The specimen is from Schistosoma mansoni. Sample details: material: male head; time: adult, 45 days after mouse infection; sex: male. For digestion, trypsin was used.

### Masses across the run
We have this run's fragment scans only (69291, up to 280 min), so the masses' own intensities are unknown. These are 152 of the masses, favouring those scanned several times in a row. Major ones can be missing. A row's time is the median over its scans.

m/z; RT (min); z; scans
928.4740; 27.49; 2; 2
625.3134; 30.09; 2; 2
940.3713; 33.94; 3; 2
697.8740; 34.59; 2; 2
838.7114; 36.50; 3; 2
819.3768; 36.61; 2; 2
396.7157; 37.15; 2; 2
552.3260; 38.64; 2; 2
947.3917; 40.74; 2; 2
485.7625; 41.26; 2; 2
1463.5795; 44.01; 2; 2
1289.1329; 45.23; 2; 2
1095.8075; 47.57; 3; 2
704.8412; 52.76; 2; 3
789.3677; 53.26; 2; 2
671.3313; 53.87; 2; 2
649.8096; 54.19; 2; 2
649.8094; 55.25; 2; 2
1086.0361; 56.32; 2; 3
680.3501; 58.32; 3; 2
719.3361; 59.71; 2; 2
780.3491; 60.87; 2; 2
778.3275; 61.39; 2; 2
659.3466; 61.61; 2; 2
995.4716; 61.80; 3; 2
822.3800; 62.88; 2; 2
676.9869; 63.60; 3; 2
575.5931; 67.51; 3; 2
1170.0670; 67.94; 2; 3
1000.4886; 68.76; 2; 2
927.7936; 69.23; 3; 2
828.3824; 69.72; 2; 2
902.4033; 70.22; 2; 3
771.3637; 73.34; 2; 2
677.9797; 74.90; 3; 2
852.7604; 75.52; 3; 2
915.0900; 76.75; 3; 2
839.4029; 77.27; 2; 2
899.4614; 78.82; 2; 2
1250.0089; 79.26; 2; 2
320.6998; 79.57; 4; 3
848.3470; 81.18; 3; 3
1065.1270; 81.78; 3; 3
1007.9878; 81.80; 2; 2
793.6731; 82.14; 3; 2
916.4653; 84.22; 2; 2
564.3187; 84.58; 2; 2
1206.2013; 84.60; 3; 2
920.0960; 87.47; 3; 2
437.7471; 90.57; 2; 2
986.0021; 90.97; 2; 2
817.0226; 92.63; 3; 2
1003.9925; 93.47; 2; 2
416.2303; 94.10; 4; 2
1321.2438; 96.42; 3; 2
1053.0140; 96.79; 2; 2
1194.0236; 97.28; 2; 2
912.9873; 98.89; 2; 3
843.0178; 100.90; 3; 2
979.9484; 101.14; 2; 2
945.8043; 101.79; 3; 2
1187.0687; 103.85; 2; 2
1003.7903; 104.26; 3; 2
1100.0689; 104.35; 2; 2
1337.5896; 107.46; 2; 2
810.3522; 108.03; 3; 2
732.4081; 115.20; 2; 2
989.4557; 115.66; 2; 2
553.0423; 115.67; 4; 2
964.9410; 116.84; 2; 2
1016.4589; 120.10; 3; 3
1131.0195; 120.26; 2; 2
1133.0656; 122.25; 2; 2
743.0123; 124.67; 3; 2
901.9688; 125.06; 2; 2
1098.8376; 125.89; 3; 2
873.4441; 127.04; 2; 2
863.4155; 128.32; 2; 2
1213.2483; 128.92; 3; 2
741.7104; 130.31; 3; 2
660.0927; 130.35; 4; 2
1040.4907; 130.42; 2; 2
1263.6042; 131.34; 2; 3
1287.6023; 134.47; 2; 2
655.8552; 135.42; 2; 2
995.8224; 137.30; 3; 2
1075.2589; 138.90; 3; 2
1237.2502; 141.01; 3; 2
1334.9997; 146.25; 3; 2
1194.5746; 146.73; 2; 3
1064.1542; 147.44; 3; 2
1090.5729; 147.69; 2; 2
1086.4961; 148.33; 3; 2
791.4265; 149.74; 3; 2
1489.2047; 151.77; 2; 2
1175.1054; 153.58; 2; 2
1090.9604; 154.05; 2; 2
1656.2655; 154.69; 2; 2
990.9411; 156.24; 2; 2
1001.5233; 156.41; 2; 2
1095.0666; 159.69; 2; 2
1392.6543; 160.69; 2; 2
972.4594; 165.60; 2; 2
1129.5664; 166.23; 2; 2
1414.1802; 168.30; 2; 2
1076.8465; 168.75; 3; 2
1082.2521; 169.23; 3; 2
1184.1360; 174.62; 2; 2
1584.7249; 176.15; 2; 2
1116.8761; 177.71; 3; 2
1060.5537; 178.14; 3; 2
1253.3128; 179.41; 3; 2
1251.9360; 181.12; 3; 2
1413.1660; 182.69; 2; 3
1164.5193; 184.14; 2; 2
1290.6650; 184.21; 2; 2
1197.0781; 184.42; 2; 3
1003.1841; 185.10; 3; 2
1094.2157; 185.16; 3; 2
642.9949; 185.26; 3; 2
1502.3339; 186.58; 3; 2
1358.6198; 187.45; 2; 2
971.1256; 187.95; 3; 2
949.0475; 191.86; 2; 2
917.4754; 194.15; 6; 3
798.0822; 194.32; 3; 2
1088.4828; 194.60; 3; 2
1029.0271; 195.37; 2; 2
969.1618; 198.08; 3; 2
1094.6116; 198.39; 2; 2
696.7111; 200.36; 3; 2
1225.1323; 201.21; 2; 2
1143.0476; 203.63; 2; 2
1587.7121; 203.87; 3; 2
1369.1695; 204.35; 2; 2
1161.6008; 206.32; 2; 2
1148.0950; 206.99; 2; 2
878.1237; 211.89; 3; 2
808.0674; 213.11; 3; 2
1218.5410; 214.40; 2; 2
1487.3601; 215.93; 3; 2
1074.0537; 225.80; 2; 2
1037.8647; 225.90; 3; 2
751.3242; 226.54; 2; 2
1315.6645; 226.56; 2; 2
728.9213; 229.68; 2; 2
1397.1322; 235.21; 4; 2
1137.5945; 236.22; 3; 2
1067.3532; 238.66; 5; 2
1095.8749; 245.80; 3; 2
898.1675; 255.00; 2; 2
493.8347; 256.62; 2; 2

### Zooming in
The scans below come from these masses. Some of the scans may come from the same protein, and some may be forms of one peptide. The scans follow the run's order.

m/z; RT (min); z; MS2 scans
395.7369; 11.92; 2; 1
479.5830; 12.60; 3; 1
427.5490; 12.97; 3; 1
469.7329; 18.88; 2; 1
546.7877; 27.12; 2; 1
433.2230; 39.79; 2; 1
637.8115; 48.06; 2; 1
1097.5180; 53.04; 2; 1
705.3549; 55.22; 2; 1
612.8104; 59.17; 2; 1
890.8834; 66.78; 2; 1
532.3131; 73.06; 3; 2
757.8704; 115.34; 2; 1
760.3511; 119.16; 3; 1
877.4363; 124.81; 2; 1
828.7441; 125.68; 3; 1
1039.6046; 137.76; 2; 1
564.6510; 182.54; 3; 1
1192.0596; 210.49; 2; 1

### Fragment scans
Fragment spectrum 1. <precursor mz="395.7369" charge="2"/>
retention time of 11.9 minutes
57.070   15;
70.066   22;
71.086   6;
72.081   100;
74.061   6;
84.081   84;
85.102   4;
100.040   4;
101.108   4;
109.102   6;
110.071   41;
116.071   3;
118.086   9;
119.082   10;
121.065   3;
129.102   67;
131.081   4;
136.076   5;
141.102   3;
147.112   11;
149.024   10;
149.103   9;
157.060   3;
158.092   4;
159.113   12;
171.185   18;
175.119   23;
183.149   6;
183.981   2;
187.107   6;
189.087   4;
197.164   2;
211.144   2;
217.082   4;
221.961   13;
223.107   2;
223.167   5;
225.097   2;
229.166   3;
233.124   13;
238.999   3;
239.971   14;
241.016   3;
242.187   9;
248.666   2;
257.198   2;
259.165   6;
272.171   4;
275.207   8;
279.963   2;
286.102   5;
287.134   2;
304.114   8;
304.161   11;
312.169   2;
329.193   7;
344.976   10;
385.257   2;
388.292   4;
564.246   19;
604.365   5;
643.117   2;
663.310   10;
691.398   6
Candidate: VSSELKK (98%)
Annotation:
immonium V	72.081
immonium K-17	84.081
immonium K	101.108
y1-18	129.102
y1	147.112
a2	159.113
b2	187.107
y2-18	257.198
y2	275.207
int(SSE-18)	286.102
int(SSE)	304.114
y3	388.292
y5	604.365
y6	691.398

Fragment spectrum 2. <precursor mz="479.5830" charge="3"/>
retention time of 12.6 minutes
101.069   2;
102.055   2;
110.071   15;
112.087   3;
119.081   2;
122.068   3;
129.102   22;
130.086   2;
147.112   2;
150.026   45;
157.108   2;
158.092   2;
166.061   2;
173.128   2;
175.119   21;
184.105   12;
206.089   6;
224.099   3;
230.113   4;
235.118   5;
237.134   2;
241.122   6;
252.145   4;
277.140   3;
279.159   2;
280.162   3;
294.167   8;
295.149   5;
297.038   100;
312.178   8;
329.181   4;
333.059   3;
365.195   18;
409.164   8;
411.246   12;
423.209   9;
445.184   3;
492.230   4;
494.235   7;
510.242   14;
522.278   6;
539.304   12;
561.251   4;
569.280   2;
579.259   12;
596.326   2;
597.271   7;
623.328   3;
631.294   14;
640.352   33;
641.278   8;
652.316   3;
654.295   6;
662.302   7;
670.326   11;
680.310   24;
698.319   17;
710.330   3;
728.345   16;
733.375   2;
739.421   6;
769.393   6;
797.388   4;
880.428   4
Candidate: RHESSTVTQVHR (99%)
Annotation:
immonium E	102.055
immonium H	110.071
immonium R-17	112.087
y1-18	157.108
y1-17	158.092
y1	175.119
b2-17	277.140
b2	294.167
y2-17	295.149
y2	312.178
int(VTQ)	329.181
int(QVH)	365.195
y3	411.246
b3	423.209
b4-18	492.230
b4	510.242
y4-17	522.278
y4	539.304
a5	569.280
b5-18	579.259
b5	597.271
y5-17	623.328
y5	640.352
a6	670.326
b6-18	680.310
b6	698.319
y6	739.421
a7	769.393
b7	797.388
b8-18	880.428

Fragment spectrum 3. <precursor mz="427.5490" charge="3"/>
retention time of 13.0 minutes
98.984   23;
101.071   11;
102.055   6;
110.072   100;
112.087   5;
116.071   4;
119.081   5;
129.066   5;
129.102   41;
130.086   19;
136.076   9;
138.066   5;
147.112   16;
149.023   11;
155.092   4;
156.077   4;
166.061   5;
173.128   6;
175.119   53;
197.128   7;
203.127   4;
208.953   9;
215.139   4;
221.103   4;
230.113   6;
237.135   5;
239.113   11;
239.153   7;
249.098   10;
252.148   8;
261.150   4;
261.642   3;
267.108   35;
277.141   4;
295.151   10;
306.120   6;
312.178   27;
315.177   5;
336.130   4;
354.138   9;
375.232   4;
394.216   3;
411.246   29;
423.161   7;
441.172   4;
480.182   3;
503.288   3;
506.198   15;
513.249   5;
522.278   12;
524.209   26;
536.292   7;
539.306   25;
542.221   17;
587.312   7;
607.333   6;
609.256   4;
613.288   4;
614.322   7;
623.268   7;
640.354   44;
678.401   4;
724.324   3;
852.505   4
Relative to scan 2, the neutral mass is about 156.10 Da lighter. The peaks in common include that scan's y1, y2, y3, y4 and y5. Moved by the same mass: scan 2's b3 to 267.108 (b2 here), b4 to 354.138 (b3 here), b5 to 441.172 (b4 here), b6 to 542.221 (b5 here).
Candidate: HESSTVTQVHR (99%)
Annotation:
immonium Q	101.071
immonium E	102.055
immonium H	110.072
immonium R-17	112.087
y1	175.119
int(TQ)	230.113
int(VH)	237.135
a2	239.113
b2-18	249.098
y4-17^2	261.642
b2	267.108
y2-17	295.151
y2	312.178
b3-18	336.130
b3	354.138
y3-17	394.216
y3	411.246
b4-18	423.161
b4	441.172
y4-17	522.278
b5-18	524.209
y4	539.306
b5	542.221
y5	640.354
b7-18	724.324

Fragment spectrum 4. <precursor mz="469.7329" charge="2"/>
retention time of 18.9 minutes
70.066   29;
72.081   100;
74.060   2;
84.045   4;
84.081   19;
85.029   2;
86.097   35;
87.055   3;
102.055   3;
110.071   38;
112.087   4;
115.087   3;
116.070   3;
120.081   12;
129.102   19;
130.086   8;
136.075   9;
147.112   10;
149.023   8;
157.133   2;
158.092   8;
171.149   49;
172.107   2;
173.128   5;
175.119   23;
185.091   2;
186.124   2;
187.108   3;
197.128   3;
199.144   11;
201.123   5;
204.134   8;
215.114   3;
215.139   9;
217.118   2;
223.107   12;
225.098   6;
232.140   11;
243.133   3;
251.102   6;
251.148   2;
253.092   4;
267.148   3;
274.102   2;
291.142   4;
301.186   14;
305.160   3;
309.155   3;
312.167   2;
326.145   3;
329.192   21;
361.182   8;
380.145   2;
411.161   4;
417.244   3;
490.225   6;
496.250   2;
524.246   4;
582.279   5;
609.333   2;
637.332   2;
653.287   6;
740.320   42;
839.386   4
Candidate: VVSYEEGR (99%)
Annotation:
immonium V	72.081
immonium E-18	84.045
immonium E	102.055
immonium R-17	112.087
immonium Y	136.075
y1-17	158.092
a2	171.149
y1	175.119
int(VS)	187.108
b2	199.144
y2-17	215.114
int(SY-28)	223.107
y2	232.140
int(SY)	251.102
y3	361.182
int(SYE)	380.145
y4	490.225
y5	653.287
y6	740.320
y7	839.386
Likely co-fragmented peptide: HSGELLPGK, charge 2, m/z 469.26; its peaks: y1 147.112, y2 204.134, b2 225.098, y3 301.186, b4 411.161, b5 524.246, b6 637.332

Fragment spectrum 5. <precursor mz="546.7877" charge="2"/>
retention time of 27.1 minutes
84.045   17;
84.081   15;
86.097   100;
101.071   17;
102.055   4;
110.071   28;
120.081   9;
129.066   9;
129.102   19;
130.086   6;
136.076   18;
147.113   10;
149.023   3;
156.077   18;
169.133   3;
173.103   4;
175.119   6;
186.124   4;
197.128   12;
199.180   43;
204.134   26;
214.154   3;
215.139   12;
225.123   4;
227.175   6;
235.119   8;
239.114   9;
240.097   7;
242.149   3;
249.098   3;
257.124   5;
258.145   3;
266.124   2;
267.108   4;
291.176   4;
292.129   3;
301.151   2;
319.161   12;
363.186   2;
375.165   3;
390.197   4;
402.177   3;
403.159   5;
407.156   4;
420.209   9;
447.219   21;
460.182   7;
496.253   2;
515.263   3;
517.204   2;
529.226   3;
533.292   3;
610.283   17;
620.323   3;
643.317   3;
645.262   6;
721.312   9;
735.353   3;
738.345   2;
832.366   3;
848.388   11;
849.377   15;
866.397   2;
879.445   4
Candidate: LIQQYGADGK (99%)
Annotation:
immonium Q-17	84.045
immonium K-17	84.081
immonium L/I	86.097
immonium Q	101.071
int(GA)	129.066
y1-18	129.102
y1-17	130.086
immonium Y	136.076
y1	147.113
y2-18	186.124
a2	199.180
y2	204.134
int(IQ-28)	214.154
b2	227.175
int(IQ)	242.149
int(QQ)	257.124
int(QY)	292.129
y3-18	301.151
y3	319.161
y4	390.197
int(YGAD)	407.156
y5	447.219
y6	610.283
y7-17	721.312
y7	738.345
y8-18	848.388
y8-17	849.377
y8	866.397
Likely co-fragmented peptide: ELNDSLGSEK, charge 2, m/z 546.26; its peaks: y3 363.186, y4 420.209, y5 533.292, y6 620.323, y7 735.353

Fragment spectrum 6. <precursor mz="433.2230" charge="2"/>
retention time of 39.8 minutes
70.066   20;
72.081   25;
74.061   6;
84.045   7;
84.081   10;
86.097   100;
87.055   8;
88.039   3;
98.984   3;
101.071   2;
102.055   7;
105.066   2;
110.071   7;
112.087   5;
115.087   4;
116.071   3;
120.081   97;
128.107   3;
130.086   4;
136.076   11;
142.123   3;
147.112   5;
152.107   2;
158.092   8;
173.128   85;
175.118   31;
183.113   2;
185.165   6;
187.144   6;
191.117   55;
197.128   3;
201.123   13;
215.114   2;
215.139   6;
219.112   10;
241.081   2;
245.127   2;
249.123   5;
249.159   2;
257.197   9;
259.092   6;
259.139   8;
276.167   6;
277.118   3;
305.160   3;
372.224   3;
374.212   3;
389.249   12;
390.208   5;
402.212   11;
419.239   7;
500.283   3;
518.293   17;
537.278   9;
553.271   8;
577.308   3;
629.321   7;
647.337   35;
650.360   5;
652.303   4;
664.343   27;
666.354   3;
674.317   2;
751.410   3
Candidate: AFEELTR (99%)
Annotation:
immonium T	74.061
immonium E-18	84.045
immonium L/I	86.097
immonium E	102.055
immonium R-17	112.087
immonium F	120.081
y1-17	158.092
y1	175.118
a2	191.117
b2	219.112
int(EE-18)	241.081
int(FE-28)	249.123
int(EE)	259.092
y2-17	259.139
y2	276.167
int(FE)	277.118
y3-17	372.224
y3	389.249
y4-18	500.283
y4	518.293
y5-18	629.321
y5	647.337
Likely co-fragmented peptide: LTLYAQR, charge 2, m/z 432.75; its peaks: b2 215.139, y3 374.212, y4 537.278, y5 650.360, y6 751.410

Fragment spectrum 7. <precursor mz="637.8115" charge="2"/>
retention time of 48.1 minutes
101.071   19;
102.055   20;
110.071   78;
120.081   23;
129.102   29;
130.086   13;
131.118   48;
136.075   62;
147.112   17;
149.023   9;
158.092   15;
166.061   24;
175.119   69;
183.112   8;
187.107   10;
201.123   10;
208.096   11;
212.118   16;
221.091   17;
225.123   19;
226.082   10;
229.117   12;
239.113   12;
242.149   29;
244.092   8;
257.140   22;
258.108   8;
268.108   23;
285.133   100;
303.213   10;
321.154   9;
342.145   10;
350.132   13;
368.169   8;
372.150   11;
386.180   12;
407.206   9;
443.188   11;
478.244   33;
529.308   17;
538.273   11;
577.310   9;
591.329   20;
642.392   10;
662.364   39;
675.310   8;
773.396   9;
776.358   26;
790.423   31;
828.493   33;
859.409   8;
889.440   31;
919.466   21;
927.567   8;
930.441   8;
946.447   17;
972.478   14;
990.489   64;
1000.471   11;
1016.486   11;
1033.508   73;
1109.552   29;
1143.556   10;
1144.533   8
Candidate: FHTITSSYYR (99%)
Annotation:
immonium H	110.071
immonium F	120.081
immonium Y	136.075
y1-17	158.092
y1	175.119
int(HT)	239.113
a2	257.140
b2	285.133
y2-17	321.154
b3-18	368.169
b3	386.180
y5	675.310
y6	776.358
y7	889.440
y8-18	972.478
y8	990.489

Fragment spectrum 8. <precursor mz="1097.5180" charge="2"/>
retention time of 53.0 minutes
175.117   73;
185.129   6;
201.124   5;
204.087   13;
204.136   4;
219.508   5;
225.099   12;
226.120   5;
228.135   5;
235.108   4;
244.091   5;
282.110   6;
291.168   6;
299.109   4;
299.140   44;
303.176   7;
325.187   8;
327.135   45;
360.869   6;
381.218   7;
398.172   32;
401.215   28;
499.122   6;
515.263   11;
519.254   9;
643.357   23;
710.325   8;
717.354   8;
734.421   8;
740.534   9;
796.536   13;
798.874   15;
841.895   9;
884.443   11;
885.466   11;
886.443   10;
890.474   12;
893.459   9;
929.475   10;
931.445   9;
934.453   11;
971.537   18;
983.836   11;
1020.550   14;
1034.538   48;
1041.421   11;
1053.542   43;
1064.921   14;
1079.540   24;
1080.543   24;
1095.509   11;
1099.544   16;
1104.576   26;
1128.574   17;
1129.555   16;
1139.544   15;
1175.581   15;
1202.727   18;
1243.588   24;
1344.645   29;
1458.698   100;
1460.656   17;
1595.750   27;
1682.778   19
Candidate: YYALSHNTDELNEKNPER selected as M+1 (99%)
Annotation:
y1	175.117
int(AL)	185.129
int(LS)	201.124
int(SH)	225.099
int(LN)	228.135
int(YA)	235.108
a2	299.140
b2	327.135
b3	398.172
y3	401.215
y4	515.263
y5	643.357
y14^2	841.895
y7	886.443
y9	1128.574
y10	1243.588
y11	1344.645
y12	1458.698
y13	1595.750
y14	1682.778

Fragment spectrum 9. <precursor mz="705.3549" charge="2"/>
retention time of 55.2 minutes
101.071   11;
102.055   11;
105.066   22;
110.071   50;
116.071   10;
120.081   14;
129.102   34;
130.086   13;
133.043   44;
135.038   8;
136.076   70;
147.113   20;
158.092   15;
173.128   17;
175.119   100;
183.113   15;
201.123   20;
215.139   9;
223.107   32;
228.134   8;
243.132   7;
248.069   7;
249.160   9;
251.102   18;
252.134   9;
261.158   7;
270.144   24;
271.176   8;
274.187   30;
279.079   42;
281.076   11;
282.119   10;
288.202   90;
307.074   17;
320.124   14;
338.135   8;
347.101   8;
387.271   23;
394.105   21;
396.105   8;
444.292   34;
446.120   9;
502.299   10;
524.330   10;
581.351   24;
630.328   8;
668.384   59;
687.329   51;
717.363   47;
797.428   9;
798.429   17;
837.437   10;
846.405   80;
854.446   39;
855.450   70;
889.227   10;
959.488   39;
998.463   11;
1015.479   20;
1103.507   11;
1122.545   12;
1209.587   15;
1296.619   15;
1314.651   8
Candidate: ISSYIESNNNLR (99%)
Annotation:
immonium E	102.055
immonium Y	136.076
y1-17	158.092
a2	173.128
y1	175.119
b2-18	183.113
b2	201.123
b3-18	270.144
y2-17	271.176
y2	288.202
int(SSY-18)	320.124
int(SSY)	338.135
y5	630.328
y6	717.363
y7	846.405
y8	959.488
y9	1122.545
y10	1209.587
y11	1296.619

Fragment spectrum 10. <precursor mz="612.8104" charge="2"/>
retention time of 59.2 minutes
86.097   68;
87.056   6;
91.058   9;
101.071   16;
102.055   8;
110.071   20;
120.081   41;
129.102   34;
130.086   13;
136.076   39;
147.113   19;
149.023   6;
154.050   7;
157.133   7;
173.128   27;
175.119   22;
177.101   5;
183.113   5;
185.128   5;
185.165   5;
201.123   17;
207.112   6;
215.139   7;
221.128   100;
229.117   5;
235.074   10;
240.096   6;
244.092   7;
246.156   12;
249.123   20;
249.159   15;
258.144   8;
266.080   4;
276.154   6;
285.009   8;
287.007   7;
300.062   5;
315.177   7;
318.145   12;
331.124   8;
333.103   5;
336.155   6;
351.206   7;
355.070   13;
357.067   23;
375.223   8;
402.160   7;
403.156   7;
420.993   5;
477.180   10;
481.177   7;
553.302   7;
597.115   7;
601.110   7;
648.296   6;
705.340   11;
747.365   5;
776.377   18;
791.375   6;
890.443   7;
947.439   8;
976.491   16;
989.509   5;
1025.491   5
Candidate: TFSLASNEVEK (99%)
Annotation:
immonium L/I	86.097
immonium N	87.056
immonium E	102.055
immonium F	120.081
y1-18	129.102
y1-17	130.086
y1	147.113
int(LA-28)	157.133
int(SL-28)	173.128
int(SL-18)	183.113
int(LA)	185.128
int(SL)	201.123
a2	221.128
int(EV)	229.117
int(NE)	244.092
b2	249.123
y2-18	258.144
y2	276.154
b3-18	318.145
int(SNE)	331.124
b3	336.155
y3	375.223
int(ASNE)	402.160
y6	705.340
y7	776.377
y9	976.491

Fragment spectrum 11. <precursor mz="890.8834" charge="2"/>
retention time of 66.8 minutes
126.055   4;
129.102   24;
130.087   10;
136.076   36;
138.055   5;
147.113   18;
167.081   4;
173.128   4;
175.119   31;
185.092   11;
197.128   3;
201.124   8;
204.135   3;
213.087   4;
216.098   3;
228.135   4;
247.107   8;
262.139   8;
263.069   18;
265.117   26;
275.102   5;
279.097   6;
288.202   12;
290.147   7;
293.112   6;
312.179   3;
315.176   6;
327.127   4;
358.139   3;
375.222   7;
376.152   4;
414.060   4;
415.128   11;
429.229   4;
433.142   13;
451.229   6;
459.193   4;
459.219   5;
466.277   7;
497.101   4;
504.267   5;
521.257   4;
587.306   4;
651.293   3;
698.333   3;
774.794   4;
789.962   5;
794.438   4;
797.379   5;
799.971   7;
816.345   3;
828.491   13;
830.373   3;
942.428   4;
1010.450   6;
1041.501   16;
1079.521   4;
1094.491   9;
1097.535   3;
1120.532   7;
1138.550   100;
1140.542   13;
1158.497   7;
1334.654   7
Candidate: EYTTQTDYQM[+15.9949]ELDK (99%)
Annotation:
y1-18	129.102
y1-17	130.087
immonium Y	136.076
y1	147.113
y2	262.139
a2	265.117
b2-18	275.102
b2	293.112
y3	375.222
b3-18	376.152
y4	504.267
y5-64	587.306
y5	651.293
y7	942.428
y9-64	1094.491
y9	1158.497

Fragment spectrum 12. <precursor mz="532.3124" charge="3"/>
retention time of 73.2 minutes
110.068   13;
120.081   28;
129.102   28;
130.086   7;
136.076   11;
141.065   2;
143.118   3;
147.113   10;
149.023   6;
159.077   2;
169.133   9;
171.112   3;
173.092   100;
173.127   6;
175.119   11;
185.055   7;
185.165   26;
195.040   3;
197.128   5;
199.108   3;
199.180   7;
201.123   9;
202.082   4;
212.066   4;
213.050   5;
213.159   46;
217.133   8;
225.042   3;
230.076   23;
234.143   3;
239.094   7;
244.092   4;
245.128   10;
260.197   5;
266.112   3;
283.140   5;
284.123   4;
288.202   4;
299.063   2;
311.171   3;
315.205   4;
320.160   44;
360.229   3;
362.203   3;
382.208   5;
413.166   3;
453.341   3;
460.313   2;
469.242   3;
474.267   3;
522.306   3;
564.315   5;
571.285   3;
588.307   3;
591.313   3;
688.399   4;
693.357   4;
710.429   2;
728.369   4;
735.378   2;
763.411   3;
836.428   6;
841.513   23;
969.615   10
Candidate: DNVTPVKPANVSIIK (90%)
Annotation:
y1-18	129.102
y1-17	130.086
y1	147.113
a2	202.082
b2-18	212.066
b2-17	213.050
b2	230.076
y2	260.197
b4-17	413.166
y4	460.313
y8	841.513
y9	969.615

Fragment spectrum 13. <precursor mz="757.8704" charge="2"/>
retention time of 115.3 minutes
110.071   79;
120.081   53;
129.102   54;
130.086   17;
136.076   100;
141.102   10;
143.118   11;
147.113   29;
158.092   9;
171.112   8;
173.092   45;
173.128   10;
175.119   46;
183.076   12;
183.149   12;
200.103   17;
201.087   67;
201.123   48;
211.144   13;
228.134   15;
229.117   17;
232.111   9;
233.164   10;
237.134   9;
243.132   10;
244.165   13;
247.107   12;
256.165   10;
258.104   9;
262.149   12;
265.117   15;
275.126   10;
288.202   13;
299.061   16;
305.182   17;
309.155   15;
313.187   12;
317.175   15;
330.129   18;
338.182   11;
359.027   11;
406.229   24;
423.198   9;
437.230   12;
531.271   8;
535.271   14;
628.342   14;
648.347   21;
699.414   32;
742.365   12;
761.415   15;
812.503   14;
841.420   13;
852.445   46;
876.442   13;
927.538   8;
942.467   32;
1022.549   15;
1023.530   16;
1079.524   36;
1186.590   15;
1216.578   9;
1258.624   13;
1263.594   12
Candidate: AEEYGIGFLETSAK (99%)
Annotation:
immonium F	120.081
y1-18	129.102
y1-17	130.086
immonium Y	136.076
y1	147.113
a2	173.092
b2-18	183.076
b2	201.087
y2-17	201.123
int(GIG)	228.134
y3	305.182
b3	330.129
y4	406.229
y5	535.271
y8	852.445
y10	1022.549

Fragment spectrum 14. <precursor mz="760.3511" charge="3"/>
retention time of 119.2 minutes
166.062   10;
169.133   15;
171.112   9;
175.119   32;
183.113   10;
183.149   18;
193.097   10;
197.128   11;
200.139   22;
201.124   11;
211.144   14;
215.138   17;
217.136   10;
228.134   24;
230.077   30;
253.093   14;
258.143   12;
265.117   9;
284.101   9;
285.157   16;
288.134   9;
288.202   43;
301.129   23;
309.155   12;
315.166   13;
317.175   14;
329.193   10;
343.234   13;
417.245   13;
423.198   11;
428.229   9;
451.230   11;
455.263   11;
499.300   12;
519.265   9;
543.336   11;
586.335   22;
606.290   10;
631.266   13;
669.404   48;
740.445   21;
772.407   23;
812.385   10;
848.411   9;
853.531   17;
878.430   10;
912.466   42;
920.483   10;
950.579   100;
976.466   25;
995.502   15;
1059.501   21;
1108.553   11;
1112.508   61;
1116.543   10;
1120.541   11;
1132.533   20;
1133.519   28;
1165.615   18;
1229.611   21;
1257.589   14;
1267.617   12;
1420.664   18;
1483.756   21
Candidate: EYDC[+57.0215]FILHDVDKLPEDDR (60%)
Annotation:
y1	175.119
a2	265.117
y5	631.266
Likely co-fragmented peptide: NLGLM[+15.9949]GM[+15.9949]WSGLGPR, charge 2, m/z 760.87; its peaks: b2 228.134, b3 285.157, y3 329.193, y5 499.300, y6 586.335, y7 772.407, y9 976.466

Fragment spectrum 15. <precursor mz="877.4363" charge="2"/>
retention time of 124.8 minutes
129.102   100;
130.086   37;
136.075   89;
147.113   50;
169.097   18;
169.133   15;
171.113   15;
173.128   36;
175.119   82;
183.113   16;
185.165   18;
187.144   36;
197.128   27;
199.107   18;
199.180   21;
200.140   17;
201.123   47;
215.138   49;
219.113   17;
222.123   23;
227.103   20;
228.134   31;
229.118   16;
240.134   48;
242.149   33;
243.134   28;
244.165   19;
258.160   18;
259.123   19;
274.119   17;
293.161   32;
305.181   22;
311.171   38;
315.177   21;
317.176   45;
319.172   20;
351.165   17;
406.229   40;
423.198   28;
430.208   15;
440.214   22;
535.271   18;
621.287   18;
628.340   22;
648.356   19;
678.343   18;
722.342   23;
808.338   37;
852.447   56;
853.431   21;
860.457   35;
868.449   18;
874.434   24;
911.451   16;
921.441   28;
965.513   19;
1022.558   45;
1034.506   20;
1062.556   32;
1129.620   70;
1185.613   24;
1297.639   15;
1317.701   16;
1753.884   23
Compared with scan 13, the neutral mass is about 239.13 Da heavier. Shared peaks include scan 13's y1, y3, y4, y5, y8 and y10. Shifted by that mass: that scan's b2 to 440.214 (b4 here).
Candidate: [-17.0265]-QKAEEYGIGFLETSAK (99%)
Annotation:
y1-18	129.102
y1-17	130.086
immonium Y	136.075
y1	147.113
y2-18	200.140
y2-17	201.123
b2-18	222.123
int(GIG)	228.134
b2	240.134
b3-18	293.161
y3	305.181
b3	311.171
y4	406.229
b4	440.214
y5	535.271
y6	648.356
y8	852.447
y10	1022.558
y11	1185.613
y12-17	1297.639

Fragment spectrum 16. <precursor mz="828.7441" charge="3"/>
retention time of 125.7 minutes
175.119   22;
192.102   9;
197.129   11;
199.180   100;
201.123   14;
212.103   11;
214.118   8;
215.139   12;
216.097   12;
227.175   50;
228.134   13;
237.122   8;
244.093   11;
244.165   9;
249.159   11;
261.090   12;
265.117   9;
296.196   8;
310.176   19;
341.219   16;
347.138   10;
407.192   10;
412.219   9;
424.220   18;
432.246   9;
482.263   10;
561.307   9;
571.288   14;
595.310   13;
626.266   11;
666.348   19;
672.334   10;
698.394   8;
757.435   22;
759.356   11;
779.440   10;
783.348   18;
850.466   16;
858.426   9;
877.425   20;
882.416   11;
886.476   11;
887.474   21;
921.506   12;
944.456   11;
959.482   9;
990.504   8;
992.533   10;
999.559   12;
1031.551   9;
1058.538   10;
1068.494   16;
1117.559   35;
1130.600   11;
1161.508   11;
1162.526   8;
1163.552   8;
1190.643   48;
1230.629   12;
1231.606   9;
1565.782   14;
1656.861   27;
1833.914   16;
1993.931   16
Candidate: IIYTC[+57.0215]GPNPTHLSASLSTFNYK (99%)
Annotation:
a2	199.180
b2	227.175
y2	310.176
y3-17	407.192
y3	424.220
y4	571.288
y5	672.334
y6	759.356
y8	959.482
y10	1117.559
y11	1230.629
y14	1565.782
y17	1833.914
y18	1993.931

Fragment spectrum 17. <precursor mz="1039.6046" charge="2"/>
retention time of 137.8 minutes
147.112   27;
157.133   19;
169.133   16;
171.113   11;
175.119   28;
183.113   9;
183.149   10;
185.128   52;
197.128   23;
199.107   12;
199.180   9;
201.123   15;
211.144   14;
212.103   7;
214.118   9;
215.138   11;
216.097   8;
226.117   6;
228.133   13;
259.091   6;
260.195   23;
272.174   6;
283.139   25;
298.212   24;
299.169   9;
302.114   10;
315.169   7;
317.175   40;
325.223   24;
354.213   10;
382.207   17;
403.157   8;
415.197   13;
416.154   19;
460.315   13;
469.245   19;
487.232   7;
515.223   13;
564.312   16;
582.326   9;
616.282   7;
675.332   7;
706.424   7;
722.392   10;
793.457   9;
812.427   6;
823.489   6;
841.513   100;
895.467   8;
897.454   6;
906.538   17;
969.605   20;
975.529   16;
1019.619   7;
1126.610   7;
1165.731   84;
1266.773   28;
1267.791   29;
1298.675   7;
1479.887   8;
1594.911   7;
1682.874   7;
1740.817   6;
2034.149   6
Against scan 12, the neutral mass is about 483.28 Da heavier. The peaks in common include scan 12's y1, y2, y4, y8 and y9.
Candidate: ALIWDNVTPVKPANVSIIK (99%)
Annotation:
y1	147.112
a2	157.133
int(PV-28)	169.133
int(TP-28)	171.113
int(VT-18)	183.113
b2	185.128
int(PV)	197.128
int(TP)	199.107
int(VT)	201.123
int(NV)	214.118
y2	260.195
int(PAN)	283.139
b3	298.212
int(WD)	302.114
int(PVK)	325.223
int(PANV)	382.207
int(IWD)	415.197
int(WDN)	416.154
y4	460.315
int(WDNV)	515.223
int(PANVSI)	582.326
b7	812.427
y8	841.513
b8-18	895.467
y9	969.605
y11	1165.731
y12	1266.773
y14	1479.887
y15	1594.911

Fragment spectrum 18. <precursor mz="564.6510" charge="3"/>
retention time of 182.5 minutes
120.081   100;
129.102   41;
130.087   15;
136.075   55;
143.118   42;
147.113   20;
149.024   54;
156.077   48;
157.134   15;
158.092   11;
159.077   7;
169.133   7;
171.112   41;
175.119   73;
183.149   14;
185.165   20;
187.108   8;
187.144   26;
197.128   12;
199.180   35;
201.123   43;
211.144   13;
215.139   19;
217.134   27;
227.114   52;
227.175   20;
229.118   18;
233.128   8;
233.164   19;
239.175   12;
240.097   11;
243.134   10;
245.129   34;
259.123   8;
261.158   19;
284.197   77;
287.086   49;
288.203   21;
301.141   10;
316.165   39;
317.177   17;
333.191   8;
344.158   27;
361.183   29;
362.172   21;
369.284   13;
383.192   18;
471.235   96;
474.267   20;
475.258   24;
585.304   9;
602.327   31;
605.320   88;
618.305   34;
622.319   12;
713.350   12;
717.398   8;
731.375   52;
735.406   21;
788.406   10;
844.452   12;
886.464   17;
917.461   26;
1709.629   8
Candidate: IPYTIFIIEQIGER (99%)
Annotation:
immonium F	120.081
immonium Y	136.075
y1-17	158.092
y1	175.119
a2	183.149
b2	211.144
y3-17	344.158
y3	361.183
int(PYT)	362.172
y4	474.267
b4	475.258
y5-17	585.304
y5	602.327
int(PYTIF)	622.319
y6-18	713.350
b6-18	717.398
b6	735.406
y7	844.452

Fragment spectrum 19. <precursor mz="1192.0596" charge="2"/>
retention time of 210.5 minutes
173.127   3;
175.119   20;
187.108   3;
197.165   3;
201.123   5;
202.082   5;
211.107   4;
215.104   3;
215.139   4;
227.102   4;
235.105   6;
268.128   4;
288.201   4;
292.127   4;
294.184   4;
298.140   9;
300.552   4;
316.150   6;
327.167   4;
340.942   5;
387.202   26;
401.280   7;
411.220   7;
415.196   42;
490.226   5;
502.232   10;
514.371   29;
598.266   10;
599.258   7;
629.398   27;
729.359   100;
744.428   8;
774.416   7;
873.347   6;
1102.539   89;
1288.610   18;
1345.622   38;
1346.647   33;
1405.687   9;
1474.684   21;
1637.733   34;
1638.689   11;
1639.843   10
Candidate: INGFSNLYEGWGGEDDDLLLR (99%)
Annotation:
y1	175.119
int(SN)	202.082
b2-17	211.107
b3-17	268.128
y2	288.201
int(GFS)	292.127
y3	401.280
b4-17	415.196
b5-17	502.232
y4	514.371
y5	629.398
b7-17	729.359
y6	744.428
y10	1102.539
y11	1288.610
y12	1345.622
y13	1474.684
y14	1637.733

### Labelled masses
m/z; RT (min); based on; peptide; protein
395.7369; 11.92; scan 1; VSSELKK; SmTAL12
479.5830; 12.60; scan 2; RHESSTVTQVHR; Ras-related protein Rab-13 (Q26554)
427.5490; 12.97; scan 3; HESSTVTQVHR; Ras-related protein Rab-13 (Q26554)
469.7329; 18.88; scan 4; VVSYEEGR; Ras-related protein Rab-13 (Q26554)
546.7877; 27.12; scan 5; LIQQYGADGK; SmTAL12
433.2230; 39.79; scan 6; AFEELTR; Ras-related protein Rab-13 (Q26554)
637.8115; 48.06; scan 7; FHTITSSYYR; Ras-related protein Rab-13 (Q26554)
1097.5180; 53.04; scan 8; YYALSHNTDELNEKNPER selected as M+1; Beta-1,4-galactosyltransferase (A0A3Q0KP76)
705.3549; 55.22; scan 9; ISSYIESNNNLR; Beta-1,4-galactosyltransferase (A0A3Q0KP76)
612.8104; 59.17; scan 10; TFSLASNEVEK; Ras-related protein Rab-13 (Q26554)
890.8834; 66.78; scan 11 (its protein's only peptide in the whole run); EYTTQTDYQM[+15.9949]ELDK; Tetraspanin (A0A3Q0KQJ7) (rests on one peptide)
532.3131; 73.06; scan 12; DNVTPVKPANVSIIK; SmTAL12
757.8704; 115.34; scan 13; AEEYGIGFLETSAK; Ras-related protein Rab-13 (Q26554)
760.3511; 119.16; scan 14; EYDC[+57.0215]FILHDVDKLPEDDR (uncertain); Beta-1,4-galactosyltransferase (A0A3Q0KP76), if the peptide is right
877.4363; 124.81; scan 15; [-17.0265]-QKAEEYGIGFLETSAK; Ras-related protein Rab-13 (Q26554)
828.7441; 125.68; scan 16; IIYTC[+57.0215]GPNPTHLSASLSTFNYK; Beta-1,4-galactosyltransferase (A0A3Q0KP76)
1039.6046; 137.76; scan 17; ALIWDNVTPVKPANVSIIK; SmTAL12
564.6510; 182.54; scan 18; IPYTIFIIEQIGER; Beta-1,4-galactosyltransferase (A0A3Q0KP76)
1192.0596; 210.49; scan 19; INGFSNLYEGWGGEDDDLLLR; Beta-1,4-galactosyltransferase (A0A3Q0KP76)

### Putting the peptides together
- Scans 1, 5, 12 and 17: 4 peptides of Tegumental antigen (SmTAL12, G4VR24). These scans cover residues 77-95, 113-122 and 127-133 of its 186 residues.
- Scans 2, 3, 4, 6, 7, 10, 13 and 15: 8 peptides of Ras-related protein Rab-13 (Q26554). These scans cover residues 71-80, 107-117, 131-154, 162-168 and 178-189 of its 205 residues.
- Scans 8, 9, 16, 18 and 19: 5 peptides of Beta-1,4-galactosyltransferase (A0A3Q0KP76). These scans cover residues 121-132, 190-203, 241-262, 283-303 and 321-338 of its 384 residues. Scan 14 may belong here too.